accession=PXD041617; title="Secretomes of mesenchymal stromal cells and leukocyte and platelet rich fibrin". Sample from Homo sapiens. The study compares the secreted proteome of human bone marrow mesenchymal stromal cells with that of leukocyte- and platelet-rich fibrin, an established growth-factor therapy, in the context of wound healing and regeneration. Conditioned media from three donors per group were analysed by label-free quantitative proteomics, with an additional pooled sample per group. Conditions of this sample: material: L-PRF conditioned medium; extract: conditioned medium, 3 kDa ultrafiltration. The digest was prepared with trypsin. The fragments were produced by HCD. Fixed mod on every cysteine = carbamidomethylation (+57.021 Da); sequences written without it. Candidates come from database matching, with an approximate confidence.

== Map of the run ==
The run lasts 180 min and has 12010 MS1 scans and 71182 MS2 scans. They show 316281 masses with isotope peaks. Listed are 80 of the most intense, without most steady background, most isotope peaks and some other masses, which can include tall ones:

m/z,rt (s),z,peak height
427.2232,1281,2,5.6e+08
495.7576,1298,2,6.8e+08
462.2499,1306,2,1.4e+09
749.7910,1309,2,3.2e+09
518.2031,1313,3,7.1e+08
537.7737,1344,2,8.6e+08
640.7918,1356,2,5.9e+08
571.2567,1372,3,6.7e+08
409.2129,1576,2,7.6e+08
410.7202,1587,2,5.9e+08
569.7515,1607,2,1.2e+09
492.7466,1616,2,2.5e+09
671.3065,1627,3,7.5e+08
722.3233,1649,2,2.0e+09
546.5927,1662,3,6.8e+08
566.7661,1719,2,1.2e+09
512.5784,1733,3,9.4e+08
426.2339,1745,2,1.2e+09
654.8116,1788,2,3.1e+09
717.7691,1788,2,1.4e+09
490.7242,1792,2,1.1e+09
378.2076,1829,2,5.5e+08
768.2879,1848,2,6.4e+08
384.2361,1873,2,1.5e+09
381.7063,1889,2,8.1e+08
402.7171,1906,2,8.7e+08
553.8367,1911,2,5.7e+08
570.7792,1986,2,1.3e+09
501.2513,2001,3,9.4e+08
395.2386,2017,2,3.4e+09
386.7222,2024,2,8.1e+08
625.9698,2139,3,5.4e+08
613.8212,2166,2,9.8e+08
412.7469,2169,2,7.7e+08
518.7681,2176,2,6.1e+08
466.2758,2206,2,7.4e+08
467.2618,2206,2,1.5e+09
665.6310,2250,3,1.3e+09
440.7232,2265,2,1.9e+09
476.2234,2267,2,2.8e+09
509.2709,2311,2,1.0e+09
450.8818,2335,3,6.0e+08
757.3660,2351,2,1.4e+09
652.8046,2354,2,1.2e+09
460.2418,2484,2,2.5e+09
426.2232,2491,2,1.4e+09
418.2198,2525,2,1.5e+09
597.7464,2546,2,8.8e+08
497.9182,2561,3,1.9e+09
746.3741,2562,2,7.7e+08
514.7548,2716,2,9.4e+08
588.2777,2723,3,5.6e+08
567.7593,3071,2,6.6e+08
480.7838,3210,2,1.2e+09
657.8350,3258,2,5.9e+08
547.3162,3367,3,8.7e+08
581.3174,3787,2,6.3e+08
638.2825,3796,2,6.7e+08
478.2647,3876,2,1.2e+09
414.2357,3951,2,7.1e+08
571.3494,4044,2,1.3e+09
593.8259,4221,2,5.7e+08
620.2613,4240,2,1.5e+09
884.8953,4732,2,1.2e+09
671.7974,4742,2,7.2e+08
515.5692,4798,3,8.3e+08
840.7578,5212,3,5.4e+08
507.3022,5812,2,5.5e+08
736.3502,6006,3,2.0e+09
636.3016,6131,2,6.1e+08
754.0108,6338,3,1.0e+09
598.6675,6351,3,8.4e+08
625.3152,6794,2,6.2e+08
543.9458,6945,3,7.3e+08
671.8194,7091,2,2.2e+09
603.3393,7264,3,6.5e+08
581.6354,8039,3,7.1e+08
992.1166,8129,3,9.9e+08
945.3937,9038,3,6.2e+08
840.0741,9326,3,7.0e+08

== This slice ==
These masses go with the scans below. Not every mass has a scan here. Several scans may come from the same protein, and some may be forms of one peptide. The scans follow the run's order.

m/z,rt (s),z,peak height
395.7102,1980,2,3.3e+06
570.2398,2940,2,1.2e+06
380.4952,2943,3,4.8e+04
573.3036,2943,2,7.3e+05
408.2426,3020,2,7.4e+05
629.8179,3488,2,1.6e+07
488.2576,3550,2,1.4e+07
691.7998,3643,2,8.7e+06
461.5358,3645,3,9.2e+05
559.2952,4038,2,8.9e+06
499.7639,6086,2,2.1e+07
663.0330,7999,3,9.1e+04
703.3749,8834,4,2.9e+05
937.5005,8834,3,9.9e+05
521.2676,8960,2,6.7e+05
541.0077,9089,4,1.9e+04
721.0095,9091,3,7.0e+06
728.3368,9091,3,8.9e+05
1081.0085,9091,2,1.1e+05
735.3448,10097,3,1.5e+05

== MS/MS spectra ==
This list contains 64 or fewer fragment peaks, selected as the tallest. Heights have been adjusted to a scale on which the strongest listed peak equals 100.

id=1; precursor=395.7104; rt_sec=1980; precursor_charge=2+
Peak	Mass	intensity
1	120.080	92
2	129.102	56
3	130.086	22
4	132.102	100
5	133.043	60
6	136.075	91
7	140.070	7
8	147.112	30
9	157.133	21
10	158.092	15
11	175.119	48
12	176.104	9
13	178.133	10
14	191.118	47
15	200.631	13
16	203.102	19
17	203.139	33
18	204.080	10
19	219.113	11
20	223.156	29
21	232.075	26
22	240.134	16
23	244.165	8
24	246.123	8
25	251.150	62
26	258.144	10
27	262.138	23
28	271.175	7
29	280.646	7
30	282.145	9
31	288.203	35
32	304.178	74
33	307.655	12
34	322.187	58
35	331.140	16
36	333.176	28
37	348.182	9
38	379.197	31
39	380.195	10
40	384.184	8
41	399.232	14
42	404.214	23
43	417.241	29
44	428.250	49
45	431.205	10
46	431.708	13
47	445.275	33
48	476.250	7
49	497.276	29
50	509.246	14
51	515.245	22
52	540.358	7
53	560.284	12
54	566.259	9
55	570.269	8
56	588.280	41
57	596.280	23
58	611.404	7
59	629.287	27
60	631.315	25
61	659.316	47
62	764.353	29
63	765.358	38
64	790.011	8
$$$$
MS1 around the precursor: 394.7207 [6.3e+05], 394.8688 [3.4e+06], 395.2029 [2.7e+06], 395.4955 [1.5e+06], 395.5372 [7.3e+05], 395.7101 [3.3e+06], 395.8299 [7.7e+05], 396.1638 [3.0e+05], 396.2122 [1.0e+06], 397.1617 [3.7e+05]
First choice: KEGICAI
How sure: 50%
Close rivals: KEGICAL (prob. 50%)
These differ only by I and L, which have the same mass.
Ion assignments for the first candidate:
132.102	y1
133.043	imm(C(cam))
428.250	b4
659.316	b6
588.280	b5
203.139	y2
240.134	b2-H2O
560.284	a5
258.144	b2
570.269	b5-H2O
476.250	y4

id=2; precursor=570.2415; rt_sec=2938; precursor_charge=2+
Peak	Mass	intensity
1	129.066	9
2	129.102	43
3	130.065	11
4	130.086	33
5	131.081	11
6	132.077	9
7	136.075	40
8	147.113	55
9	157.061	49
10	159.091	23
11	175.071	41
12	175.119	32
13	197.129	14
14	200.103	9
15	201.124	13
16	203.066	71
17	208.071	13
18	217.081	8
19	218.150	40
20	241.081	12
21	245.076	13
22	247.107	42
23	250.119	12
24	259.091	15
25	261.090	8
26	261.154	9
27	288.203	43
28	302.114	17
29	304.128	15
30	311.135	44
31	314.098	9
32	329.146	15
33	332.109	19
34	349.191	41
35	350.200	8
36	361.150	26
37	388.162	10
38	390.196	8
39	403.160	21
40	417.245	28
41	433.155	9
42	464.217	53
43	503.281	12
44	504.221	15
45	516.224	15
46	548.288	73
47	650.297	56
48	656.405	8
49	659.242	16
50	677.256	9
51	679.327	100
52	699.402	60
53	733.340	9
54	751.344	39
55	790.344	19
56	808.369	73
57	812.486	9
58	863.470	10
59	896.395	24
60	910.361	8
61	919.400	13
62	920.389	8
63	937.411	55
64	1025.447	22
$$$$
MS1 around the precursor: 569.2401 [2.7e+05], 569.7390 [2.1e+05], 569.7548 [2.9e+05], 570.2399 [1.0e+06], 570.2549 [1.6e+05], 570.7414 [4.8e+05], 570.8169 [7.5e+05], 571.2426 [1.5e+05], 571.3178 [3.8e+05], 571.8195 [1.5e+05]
First choice: SDEEMMELR
How sure: 99%
Ion assignments:
679.327	y5
548.288	y4
808.369	y6
203.066	b2
937.411	y7
288.203	y2
175.071	a2
175.119	y1
417.245	y3
332.109	b3
919.400	y7-H2O
314.098	b3-H2O
920.389	y7-NH3

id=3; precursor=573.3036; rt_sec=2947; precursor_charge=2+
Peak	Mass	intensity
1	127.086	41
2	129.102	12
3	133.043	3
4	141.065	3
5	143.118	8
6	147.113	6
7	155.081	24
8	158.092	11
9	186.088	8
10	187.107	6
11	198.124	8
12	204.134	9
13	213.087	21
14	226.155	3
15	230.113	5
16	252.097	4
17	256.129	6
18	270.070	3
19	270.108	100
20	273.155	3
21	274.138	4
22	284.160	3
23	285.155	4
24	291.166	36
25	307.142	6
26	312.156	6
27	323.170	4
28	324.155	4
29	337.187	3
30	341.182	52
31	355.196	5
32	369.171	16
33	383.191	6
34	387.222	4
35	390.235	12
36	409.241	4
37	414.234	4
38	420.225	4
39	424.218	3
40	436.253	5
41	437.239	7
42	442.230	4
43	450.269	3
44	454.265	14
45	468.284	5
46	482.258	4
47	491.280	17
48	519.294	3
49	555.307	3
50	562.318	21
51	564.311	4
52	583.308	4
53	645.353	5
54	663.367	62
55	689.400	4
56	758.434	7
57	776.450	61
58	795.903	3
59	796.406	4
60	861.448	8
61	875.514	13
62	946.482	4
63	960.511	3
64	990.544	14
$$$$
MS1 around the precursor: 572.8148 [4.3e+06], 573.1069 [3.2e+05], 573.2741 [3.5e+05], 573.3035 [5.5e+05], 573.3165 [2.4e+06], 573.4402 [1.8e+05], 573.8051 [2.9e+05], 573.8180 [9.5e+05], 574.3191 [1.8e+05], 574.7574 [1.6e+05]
First choice: NAVGDGIVLCK
How sure: 90%
Ion assignments:
129.102	y1-H2O
158.092	a2
186.088	b2
861.448	y8
307.142	y2
147.113	y1
420.225	y3
285.155	b3
689.400	y6
960.511	y9
133.043	imm(C(cam))
519.294	y4

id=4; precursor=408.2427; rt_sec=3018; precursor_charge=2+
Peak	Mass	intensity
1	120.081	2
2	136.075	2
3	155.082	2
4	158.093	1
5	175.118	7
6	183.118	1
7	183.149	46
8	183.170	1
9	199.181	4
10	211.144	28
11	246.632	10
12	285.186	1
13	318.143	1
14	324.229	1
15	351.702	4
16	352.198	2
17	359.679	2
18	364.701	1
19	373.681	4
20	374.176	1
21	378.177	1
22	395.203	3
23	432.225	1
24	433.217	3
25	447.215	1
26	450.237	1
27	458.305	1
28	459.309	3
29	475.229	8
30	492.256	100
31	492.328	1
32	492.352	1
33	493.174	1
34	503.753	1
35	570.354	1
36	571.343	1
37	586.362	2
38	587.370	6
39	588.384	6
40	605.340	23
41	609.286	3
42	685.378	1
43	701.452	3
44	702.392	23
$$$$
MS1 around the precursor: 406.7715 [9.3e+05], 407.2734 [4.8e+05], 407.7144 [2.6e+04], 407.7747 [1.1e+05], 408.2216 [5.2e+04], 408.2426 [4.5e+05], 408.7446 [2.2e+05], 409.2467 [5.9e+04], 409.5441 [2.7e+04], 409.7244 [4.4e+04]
First choice: LPLPGYR
How sure: 98%
Ion assignments:
492.256	y4
183.149	a2
211.144	b2
702.392	y6
605.340	y5
246.632	y4++
475.229	y4-NH3
175.118	y1
351.702	y6++
395.203	y3
136.075	imm(Y)
155.082	internal PG
324.229	b3
158.093	y1-NH3
378.177	y3-NH3
318.143	internal PGY

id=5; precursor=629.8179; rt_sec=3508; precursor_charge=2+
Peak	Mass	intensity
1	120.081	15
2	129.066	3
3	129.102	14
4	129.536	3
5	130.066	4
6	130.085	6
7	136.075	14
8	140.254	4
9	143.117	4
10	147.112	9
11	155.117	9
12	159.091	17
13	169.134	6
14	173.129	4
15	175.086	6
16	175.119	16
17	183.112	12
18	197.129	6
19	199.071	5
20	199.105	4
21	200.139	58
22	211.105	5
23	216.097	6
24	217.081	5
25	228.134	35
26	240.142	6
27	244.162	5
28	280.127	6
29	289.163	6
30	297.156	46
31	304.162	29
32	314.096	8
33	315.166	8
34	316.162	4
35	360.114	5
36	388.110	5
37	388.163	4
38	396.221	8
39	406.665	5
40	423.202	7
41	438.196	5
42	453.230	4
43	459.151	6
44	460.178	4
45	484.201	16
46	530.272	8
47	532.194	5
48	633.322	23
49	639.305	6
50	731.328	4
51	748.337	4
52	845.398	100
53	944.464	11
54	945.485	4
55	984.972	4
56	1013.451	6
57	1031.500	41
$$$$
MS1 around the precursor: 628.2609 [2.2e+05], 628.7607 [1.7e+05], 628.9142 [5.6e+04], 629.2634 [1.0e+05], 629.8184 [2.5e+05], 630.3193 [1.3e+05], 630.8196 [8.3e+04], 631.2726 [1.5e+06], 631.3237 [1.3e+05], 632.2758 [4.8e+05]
First choice: NLSVPDTIDER
How sure: 99%
Ion assignments:
845.398	y7
200.139	a2
297.156	b3-H2O
1031.500	y9
228.134	b2
304.162	y2
633.322	y5
175.119	y1
944.464	y8
315.166	b3
396.221	b4-H2O
423.202	y7++
197.129	internal VP
169.134	internal VP-CO
211.105	b2-NH3
217.081	internal DT
199.071	internal DT-H2O
748.337	y6
731.328	y6-NH3

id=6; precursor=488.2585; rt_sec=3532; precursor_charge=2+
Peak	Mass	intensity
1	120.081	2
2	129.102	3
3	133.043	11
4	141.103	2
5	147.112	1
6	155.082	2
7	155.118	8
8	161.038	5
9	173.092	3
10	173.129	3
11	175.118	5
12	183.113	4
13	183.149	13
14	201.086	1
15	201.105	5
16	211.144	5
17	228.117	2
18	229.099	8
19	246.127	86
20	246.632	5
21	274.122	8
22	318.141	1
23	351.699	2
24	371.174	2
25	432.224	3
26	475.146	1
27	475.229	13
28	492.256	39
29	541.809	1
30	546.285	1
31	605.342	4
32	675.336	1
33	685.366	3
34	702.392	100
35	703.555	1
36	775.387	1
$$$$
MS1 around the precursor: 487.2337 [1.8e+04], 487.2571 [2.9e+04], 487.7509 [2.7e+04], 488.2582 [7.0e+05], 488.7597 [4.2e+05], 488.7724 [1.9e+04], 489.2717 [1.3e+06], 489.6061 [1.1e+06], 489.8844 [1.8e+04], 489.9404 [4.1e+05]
Relative to scan 4, this peptide measures about 160.03 Da heavier. The peaks in common include scan 4's y1, y4, y4++, y5, y6 and y6++. Shifted by that mass: that scan's b2 to 371.174 (b3 here).
First choice: CLPLPGYR
How sure: 95%
Ion assignments:
702.392	y6
246.127	a2
492.256	y4
183.149	internal LP-CO
475.229	y4-NH3
133.043	a1
274.122	b2
211.144	internal LP
175.118	y1
246.632	y4++
605.342	y5
685.366	y6-NH3
371.174	b3
351.699	y6++
155.082	internal PG
318.141	internal PGY

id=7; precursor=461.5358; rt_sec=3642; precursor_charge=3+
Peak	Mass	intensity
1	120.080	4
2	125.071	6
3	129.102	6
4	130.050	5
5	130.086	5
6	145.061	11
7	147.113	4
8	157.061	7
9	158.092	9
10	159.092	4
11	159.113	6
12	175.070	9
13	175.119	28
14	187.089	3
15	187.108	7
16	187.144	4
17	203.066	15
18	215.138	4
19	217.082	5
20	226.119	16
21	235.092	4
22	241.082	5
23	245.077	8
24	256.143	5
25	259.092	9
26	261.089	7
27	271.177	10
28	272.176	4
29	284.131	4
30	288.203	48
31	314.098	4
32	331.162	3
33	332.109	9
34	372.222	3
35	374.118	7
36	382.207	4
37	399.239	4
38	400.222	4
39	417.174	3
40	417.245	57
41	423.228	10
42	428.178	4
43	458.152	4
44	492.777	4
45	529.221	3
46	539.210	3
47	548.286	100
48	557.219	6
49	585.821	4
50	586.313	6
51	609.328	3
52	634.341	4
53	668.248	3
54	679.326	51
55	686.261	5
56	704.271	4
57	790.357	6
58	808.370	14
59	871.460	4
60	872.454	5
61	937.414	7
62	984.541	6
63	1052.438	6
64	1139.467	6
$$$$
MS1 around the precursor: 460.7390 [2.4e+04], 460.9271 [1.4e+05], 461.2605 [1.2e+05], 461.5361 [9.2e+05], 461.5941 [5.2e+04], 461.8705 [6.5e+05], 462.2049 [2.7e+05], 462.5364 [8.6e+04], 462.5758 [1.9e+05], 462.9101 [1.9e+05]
Against scan 2, the neutral mass is about 243.12 Da heavier. Shared peaks include that scan's y1, y2, y3, y4, y5, y6 and y7.
First choice: GSVSDEEMMELR
How sure: 99%
Ion assignments:
548.286	y4
417.245	y3
679.326	y5
288.203	y2
175.119	y1
226.119	b3-H2O
203.066	internal SD
808.370	y6
145.061	b2
271.177	y2-NH3
158.092	y1-NH3
332.109	internal SDE
175.070	internal SD-CO
259.092	internal EE
245.077	internal DE
937.414	y7
261.089	internal EM
374.118	internal DEE
187.108	internal SV
159.113	internal SV-CO
557.219	b6-H2O
1052.438	y8
790.357	y6-H2O
1139.467	y9
241.082	internal EE-H2O
217.082	internal DE-CO
686.261	b7-H2O
428.178	b5-H2O
399.239	y3-H2O
704.271	b7
314.098	internal SDE-H2O
400.222	y3-NH3
331.162	b4

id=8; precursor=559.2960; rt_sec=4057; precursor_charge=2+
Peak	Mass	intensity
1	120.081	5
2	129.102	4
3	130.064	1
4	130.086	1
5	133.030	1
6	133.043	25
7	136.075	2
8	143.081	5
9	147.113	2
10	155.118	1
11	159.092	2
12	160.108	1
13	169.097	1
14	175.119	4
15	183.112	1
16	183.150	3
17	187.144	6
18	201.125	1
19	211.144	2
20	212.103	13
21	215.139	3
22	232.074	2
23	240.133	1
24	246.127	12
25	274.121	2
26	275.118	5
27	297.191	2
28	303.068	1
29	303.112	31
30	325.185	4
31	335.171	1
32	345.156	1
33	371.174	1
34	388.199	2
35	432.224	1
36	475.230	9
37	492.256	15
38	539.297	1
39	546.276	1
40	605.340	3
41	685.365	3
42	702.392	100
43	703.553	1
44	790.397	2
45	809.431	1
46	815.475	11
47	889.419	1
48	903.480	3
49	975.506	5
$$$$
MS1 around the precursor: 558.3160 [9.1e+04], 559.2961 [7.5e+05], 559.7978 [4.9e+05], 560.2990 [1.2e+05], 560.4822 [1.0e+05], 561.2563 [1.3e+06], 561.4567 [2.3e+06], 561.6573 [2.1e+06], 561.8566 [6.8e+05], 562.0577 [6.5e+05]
Relative to scan 6, this peptide measures about 142.08 Da heavier. Recurring here: scan 6's y1, y4, y5 and y6.
First choice: AACLPLPGYR
How sure: 99%
Ion assignments:
702.392	y6
303.112	b3
133.043	imm(C(cam))
492.256	y4
246.127	internal CL-CO
815.475	y7
475.230	y4-NH3
975.506	y8
143.081	b2
275.118	a3
175.119	y1
685.365	y6-NH3
183.150	internal LP-CO
605.340	y5
136.075	imm(Y)
274.121	internal CL
211.144	internal LP
232.074	internal AC
371.174	internal CLP
345.156	internal ACL

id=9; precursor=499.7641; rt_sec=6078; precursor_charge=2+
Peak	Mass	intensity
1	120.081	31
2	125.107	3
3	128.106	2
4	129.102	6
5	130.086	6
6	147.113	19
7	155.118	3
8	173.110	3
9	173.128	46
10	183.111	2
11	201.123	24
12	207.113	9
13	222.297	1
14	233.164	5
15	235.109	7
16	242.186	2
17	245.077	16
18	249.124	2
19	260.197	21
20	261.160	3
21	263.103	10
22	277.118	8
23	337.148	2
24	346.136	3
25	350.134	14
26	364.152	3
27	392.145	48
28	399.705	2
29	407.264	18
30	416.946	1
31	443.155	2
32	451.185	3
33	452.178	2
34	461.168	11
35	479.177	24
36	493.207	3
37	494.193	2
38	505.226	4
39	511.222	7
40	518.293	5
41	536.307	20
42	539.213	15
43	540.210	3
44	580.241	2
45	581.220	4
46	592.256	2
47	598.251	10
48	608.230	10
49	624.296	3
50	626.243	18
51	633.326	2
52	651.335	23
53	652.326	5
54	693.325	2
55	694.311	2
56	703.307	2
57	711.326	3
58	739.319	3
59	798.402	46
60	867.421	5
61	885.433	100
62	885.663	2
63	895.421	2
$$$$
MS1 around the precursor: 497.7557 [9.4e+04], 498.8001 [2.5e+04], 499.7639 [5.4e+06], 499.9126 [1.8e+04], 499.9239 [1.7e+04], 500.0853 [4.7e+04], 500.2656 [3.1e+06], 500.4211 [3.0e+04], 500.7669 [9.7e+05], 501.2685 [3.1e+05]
First choice: ISFDEFIK
How sure: 99%
Ion assignments:
885.433	y7
392.145	internal FDE
798.402	y6
173.128	a2
120.081	imm(F)
201.123	b2
479.177	internal SFDE
651.335	y5
260.197	y2
536.307	y4
147.113	y1
407.264	y3
245.077	internal DE
539.213	internal FDEF
350.134	internal SFD
263.103	internal FD
207.113	internal SF-CO
277.118	internal EF
235.109	internal SF
130.086	y1-NH3
129.102	y1-H2O
867.421	y7-H2O
233.164	internal FI-CO
518.293	y4-H2O
505.226	internal DEFI
261.160	internal FI
592.256	b5
242.186	y2-H2O
183.111	b2-H2O
249.124	internal EF-CO
399.705	y6++
633.326	y5-H2O

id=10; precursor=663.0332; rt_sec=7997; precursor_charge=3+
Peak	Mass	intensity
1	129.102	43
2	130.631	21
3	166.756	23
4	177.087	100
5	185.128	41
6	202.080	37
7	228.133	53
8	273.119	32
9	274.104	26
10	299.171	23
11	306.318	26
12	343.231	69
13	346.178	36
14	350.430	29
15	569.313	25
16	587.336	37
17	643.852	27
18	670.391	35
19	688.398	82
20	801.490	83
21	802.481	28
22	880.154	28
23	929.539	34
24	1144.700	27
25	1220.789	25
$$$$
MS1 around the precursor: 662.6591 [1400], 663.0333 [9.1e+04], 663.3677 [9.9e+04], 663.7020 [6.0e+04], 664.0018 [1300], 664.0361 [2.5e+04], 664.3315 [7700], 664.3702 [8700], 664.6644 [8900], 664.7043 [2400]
First choice: KLTPFTIQENLNLALNSA
How sure: 90%
Ion assignments:
177.087	y2
801.490	b7
688.398	b6
343.231	b3
228.133	internal NL
185.128	internal LA
202.080	internal NS
670.391	b6-H2O
929.539	b8
273.119	y3-H2O
274.104	y3-NH3
299.171	internal NLA

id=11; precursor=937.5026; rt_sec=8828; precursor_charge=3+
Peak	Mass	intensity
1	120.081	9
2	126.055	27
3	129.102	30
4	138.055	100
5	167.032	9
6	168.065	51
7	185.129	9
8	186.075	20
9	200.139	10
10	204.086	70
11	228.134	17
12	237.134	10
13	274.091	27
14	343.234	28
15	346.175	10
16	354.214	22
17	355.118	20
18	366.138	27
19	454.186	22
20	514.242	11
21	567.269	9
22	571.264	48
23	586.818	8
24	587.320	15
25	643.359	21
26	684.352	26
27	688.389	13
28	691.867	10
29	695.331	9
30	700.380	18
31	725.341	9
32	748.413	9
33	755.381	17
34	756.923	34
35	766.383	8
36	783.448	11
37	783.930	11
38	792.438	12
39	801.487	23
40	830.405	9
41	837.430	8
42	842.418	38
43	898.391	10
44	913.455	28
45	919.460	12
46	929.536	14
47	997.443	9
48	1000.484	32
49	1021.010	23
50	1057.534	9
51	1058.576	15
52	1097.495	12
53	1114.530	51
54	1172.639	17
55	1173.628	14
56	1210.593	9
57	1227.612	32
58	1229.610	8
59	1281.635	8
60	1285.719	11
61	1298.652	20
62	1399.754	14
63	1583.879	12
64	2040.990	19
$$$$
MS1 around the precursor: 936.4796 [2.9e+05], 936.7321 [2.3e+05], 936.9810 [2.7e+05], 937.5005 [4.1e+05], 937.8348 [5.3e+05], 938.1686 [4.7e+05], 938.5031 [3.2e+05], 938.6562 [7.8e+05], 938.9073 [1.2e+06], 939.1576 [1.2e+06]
Relative to scan 10, this peptide measures about 823.41 Da heavier. Shared peaks include that scan's b3, b7 and b8. Shifted by that mass: scan 10's y2 to 1000.484 (y10 here).
First choice: KLTPFTIQENLNLALNSASAIGCHVV
How sure: 99%
Ion assignments:
1114.530	y11
571.264	y5
842.418	y8
756.923	b13++
1000.484	y10
1227.612	y12
343.234	b3
913.455	y9
684.352	y6
801.487	b7
354.214	y3
454.186	internal GCHV
643.359	b11++
355.118	internal GCH
1298.652	y13
700.380	b12++
1172.639	b10
755.381	y7
228.134	internal NL
587.320	internal PFTIQ
1058.576	b9
929.536	b8
1399.754	b12
1097.495	y11-NH3
792.438	b14++
1583.879	b14
1285.719	b11
783.930	b14-NH3++
514.242	y4
783.448	b14-H2O++
346.175	internal TPF
237.134	internal HV
200.139	internal NL-CO
691.867	b12-NH3++
185.129	internal LA
1210.593	y12-NH3
120.081	imm(F)
748.413	b13-NH3++
586.818	b10++
1281.635	y13-NH3

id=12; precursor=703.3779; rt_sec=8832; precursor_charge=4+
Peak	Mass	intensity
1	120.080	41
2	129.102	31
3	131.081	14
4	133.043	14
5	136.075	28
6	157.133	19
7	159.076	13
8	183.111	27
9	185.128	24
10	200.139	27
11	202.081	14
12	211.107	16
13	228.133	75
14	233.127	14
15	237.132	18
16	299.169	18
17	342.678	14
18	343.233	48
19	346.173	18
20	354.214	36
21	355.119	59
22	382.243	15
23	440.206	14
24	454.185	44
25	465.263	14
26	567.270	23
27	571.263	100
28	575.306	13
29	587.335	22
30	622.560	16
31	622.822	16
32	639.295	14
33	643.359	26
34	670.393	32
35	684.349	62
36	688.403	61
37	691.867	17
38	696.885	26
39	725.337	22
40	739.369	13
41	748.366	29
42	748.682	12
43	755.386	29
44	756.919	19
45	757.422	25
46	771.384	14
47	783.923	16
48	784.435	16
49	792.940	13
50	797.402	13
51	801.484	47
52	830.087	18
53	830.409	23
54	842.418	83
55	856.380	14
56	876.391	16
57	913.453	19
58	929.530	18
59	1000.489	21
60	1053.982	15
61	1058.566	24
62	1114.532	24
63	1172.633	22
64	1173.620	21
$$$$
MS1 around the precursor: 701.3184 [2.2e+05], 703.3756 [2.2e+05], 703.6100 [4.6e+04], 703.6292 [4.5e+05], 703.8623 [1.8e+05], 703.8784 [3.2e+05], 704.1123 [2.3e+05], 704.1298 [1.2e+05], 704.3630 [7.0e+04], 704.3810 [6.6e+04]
Same neutral mass as scan 11, in a different charge state and at about the same time. Shared peaks include that scan's y3, y5, y6, y7, y8, y9, y10 and y11.
First choice: KLTPFTIQENLNLALNSASAIGCHVV
How sure: 99%
Ion assignments:
571.263	y5
842.418	y8
228.133	internal NL
684.349	y6
688.403	b6
355.119	internal GCH
343.233	b3
801.484	b7
454.185	internal GCHV
120.080	imm(F)
354.214	y3
670.393	b6-H2O
755.386	y7
200.139	internal NL-CO
643.359	b11++
757.422	b13++ 13C
1114.532	y11
185.128	internal LA
1172.633	b10
1000.489	y10
756.919	b13++
157.133	internal LA-CO
913.453	y9
237.132	internal HV
299.169	internal NLA
346.173	internal TPF
691.867	b12-NH3++
783.923	b14-NH3++
342.678	y6++
133.043	imm(C(cam))
131.081	internal SA-CO
202.081	internal NS
159.076	internal SA

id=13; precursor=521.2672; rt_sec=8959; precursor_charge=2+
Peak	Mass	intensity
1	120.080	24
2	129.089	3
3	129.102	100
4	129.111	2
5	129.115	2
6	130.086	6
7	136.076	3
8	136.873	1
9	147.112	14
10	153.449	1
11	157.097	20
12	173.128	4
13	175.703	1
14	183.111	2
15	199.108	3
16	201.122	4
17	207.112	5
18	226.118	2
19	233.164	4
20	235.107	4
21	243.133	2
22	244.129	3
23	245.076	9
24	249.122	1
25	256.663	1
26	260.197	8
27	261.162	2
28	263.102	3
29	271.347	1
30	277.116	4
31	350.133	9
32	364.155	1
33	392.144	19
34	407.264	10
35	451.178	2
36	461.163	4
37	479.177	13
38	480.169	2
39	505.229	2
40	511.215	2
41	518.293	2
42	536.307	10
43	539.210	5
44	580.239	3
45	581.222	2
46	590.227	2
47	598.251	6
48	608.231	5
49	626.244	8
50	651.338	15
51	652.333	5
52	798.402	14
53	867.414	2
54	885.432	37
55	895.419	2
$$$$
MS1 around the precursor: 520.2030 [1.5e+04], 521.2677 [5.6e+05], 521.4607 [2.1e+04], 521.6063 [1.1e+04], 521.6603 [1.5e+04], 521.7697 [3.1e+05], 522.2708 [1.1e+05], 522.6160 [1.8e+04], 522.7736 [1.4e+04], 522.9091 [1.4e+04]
Compared with scan 9, the neutral mass is about 43.01 Da heavier. Recurring here: scan 9's y1, y2, y3, y4, y5, y6 and y7. Moved by the same mass: that scan's b2 to 244.129.
First choice: (+43.01)-ISFDEFIK
How sure: 85%
Close rivals: something else (prob. 15%)
Ion assignments:
129.102	a1
885.432	y7
120.080	imm(F)
157.097	b1
392.144	internal FDE
651.338	y5
147.112	y1
798.402	y6
479.177	internal SFDE
407.264	y3
536.307	y4
350.133	internal SFD
245.076	internal DE
260.197	y2
130.086	y1-NH3
207.112	internal SF-CO
539.210	internal FDEF
277.116	internal EF
233.164	internal FI-CO
235.107	internal SF
263.102	internal FD
244.129	b2
895.419	b7
505.229	internal DEFI
518.293	y4-H2O
226.118	b2-H2O
261.162	internal FI
249.122	internal EF-CO

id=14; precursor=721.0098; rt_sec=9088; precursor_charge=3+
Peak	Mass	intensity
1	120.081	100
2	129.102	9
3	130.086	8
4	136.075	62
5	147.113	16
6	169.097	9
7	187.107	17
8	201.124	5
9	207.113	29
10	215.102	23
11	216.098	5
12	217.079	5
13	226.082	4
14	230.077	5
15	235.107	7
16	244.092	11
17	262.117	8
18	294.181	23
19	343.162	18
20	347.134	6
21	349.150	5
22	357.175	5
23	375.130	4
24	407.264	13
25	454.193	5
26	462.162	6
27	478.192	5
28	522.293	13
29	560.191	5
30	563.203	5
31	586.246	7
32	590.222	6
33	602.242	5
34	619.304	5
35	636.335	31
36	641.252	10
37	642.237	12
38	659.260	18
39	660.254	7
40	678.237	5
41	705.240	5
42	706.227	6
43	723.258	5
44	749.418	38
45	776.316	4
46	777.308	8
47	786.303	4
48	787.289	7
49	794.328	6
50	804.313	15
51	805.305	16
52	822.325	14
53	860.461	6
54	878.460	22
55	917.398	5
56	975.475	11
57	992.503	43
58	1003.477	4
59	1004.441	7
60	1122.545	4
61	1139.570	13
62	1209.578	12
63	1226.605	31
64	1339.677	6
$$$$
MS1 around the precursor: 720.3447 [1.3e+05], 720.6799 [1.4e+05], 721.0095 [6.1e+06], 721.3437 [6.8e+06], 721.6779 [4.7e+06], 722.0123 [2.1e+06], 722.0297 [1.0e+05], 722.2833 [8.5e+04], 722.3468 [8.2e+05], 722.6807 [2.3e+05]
First choice: VDTDGNGYISFNELNDLFK
How sure: 99%
Ion assignments:
120.081	imm(F)
136.075	imm(Y)
992.503	y8
749.418	y6
1226.605	y10
636.335	y5
207.113	internal SF-CO
215.102	b2
294.181	y2
878.460	y7
343.162	internal LND
659.260	b7
187.107	a2
147.113	y1
805.305	b8-NH3
804.313	b8-H2O
822.325	b8
1139.570	y9
522.293	y4
407.264	y3
1209.578	y10-NH3
642.237	b7-NH3
975.475	y8-NH3
244.092	internal NE
641.252	b7-H2O
129.102	y1-H2O
130.086	y1-NH3
262.117	internal FN
235.107	internal SF
794.328	a8
1339.677	y11
478.192	internal SFNE
216.098	internal NE-CO
357.175	internal NEL
230.077	internal ND
619.304	y5-NH3
201.124	internal IS
349.150	internal SFN
602.242	b6
917.398	b9-H2O
226.082	internal NE-H2O
1122.545	y9-NH3

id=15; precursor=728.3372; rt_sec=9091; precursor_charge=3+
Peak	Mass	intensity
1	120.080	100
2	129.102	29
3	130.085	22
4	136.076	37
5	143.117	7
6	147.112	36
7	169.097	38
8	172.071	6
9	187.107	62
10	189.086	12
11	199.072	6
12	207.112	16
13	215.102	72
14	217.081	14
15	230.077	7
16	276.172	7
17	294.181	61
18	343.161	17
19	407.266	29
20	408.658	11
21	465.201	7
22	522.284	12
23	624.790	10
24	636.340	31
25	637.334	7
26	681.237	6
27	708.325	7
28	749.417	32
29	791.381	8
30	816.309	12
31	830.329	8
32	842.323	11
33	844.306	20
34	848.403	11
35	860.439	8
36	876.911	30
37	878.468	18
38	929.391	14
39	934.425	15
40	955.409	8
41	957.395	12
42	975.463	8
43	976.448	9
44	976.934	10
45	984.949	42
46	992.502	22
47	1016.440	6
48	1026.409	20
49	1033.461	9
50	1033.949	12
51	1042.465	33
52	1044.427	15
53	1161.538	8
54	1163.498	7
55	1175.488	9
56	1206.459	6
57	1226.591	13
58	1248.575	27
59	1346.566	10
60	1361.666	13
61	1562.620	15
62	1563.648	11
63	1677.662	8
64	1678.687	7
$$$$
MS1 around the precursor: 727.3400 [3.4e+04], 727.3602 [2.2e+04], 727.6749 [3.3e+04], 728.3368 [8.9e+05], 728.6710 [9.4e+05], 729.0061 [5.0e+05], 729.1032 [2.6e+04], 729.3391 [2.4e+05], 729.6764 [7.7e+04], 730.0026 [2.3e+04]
First choice: not identified

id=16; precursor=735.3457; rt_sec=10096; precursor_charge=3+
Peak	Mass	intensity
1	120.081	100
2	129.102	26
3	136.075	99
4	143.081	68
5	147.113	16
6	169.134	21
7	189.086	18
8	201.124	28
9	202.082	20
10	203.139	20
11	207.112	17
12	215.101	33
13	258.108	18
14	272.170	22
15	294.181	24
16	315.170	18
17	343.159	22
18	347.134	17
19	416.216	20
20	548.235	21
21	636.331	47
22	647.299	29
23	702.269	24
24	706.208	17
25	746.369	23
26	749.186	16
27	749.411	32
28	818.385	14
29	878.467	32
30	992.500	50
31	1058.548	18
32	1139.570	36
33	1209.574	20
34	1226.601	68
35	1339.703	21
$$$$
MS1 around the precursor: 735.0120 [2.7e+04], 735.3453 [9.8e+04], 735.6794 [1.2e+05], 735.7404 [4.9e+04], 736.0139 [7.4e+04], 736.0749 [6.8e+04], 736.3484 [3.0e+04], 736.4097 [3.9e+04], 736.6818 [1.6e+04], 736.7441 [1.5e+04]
Relative to scan 14, this peptide measures about 43.01 Da heavier. Shared peaks include scan 14's y2, y5, y6, y7, y8, y9, y10 and y11. Shifted by that mass: that scan's b2 to 258.108, b7 to 702.269.
First choice: (+43.01)-VDTDGNGYISFNELNDLFK
How sure: 70%
Close rivals: something else (prob. 30%)
Ion assignments:
120.081	imm(F)
136.075	imm(Y)
143.081	b1
1226.601	y10
992.500	y8
636.331	y5
1139.570	y9
749.411	y6
878.467	y7
201.124	internal IS
129.102	y1-H2O
702.269	b7
294.181	y2
343.159	internal LND
1339.703	y11
1209.574	y10-NH3
258.108	b2
147.113	y1

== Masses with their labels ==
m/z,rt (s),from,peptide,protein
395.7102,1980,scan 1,KEGICAI (I or L uncertain),LCP1 (or a close relative)
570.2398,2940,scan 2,SDEEMMELR,LCP1
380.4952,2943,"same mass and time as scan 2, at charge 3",SDEEMMELR,LCP1
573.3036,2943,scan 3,NAVGDGIVLCK,LCP1
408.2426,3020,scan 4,LPLPGYR,LCP1
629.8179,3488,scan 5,NLSVPDTIDER,LCP1 (or a close relative)
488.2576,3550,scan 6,CLPLPGYR,LCP1
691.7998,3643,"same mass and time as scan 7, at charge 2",GSVSDEEMMELR,LCP1
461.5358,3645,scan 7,GSVSDEEMMELR,LCP1
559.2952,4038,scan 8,AACLPLPGYR,LCP1
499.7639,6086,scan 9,ISFDEFIK,LCP1
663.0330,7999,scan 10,KLTPFTIQENLNLALNSA,LCP1
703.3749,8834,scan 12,KLTPFTIQENLNLALNSASAIGCHVV,LCP1
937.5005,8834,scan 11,KLTPFTIQENLNLALNSASAIGCHVV,LCP1
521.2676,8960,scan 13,(+43.01)-ISFDEFIK,LCP1
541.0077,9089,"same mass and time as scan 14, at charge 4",VDTDGNGYISFNELNDLFK,LCP1
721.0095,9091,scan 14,VDTDGNGYISFNELNDLFK,LCP1
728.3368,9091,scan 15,unassigned,-
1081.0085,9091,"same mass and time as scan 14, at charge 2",VDTDGNGYISFNELNDLFK,LCP1
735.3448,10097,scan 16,(+43.01)-VDTDGNGYISFNELNDLFK (uncertain),"LCP1, if the peptide is right"

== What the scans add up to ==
- Scans 1, 2, 3, 4, 5, 6, 7, 8, 9, 10, 11, 12, 13 and 14: 12 peptides of Plastin-2 (LCP1, P13796). These scans cover residues 4-15, 21-49, 69-76, 97-103, 155-165, 168-178 and 184-209 of its 627 residues. 2 of the peptides could also come from a close relative. Scan 16 may belong here too.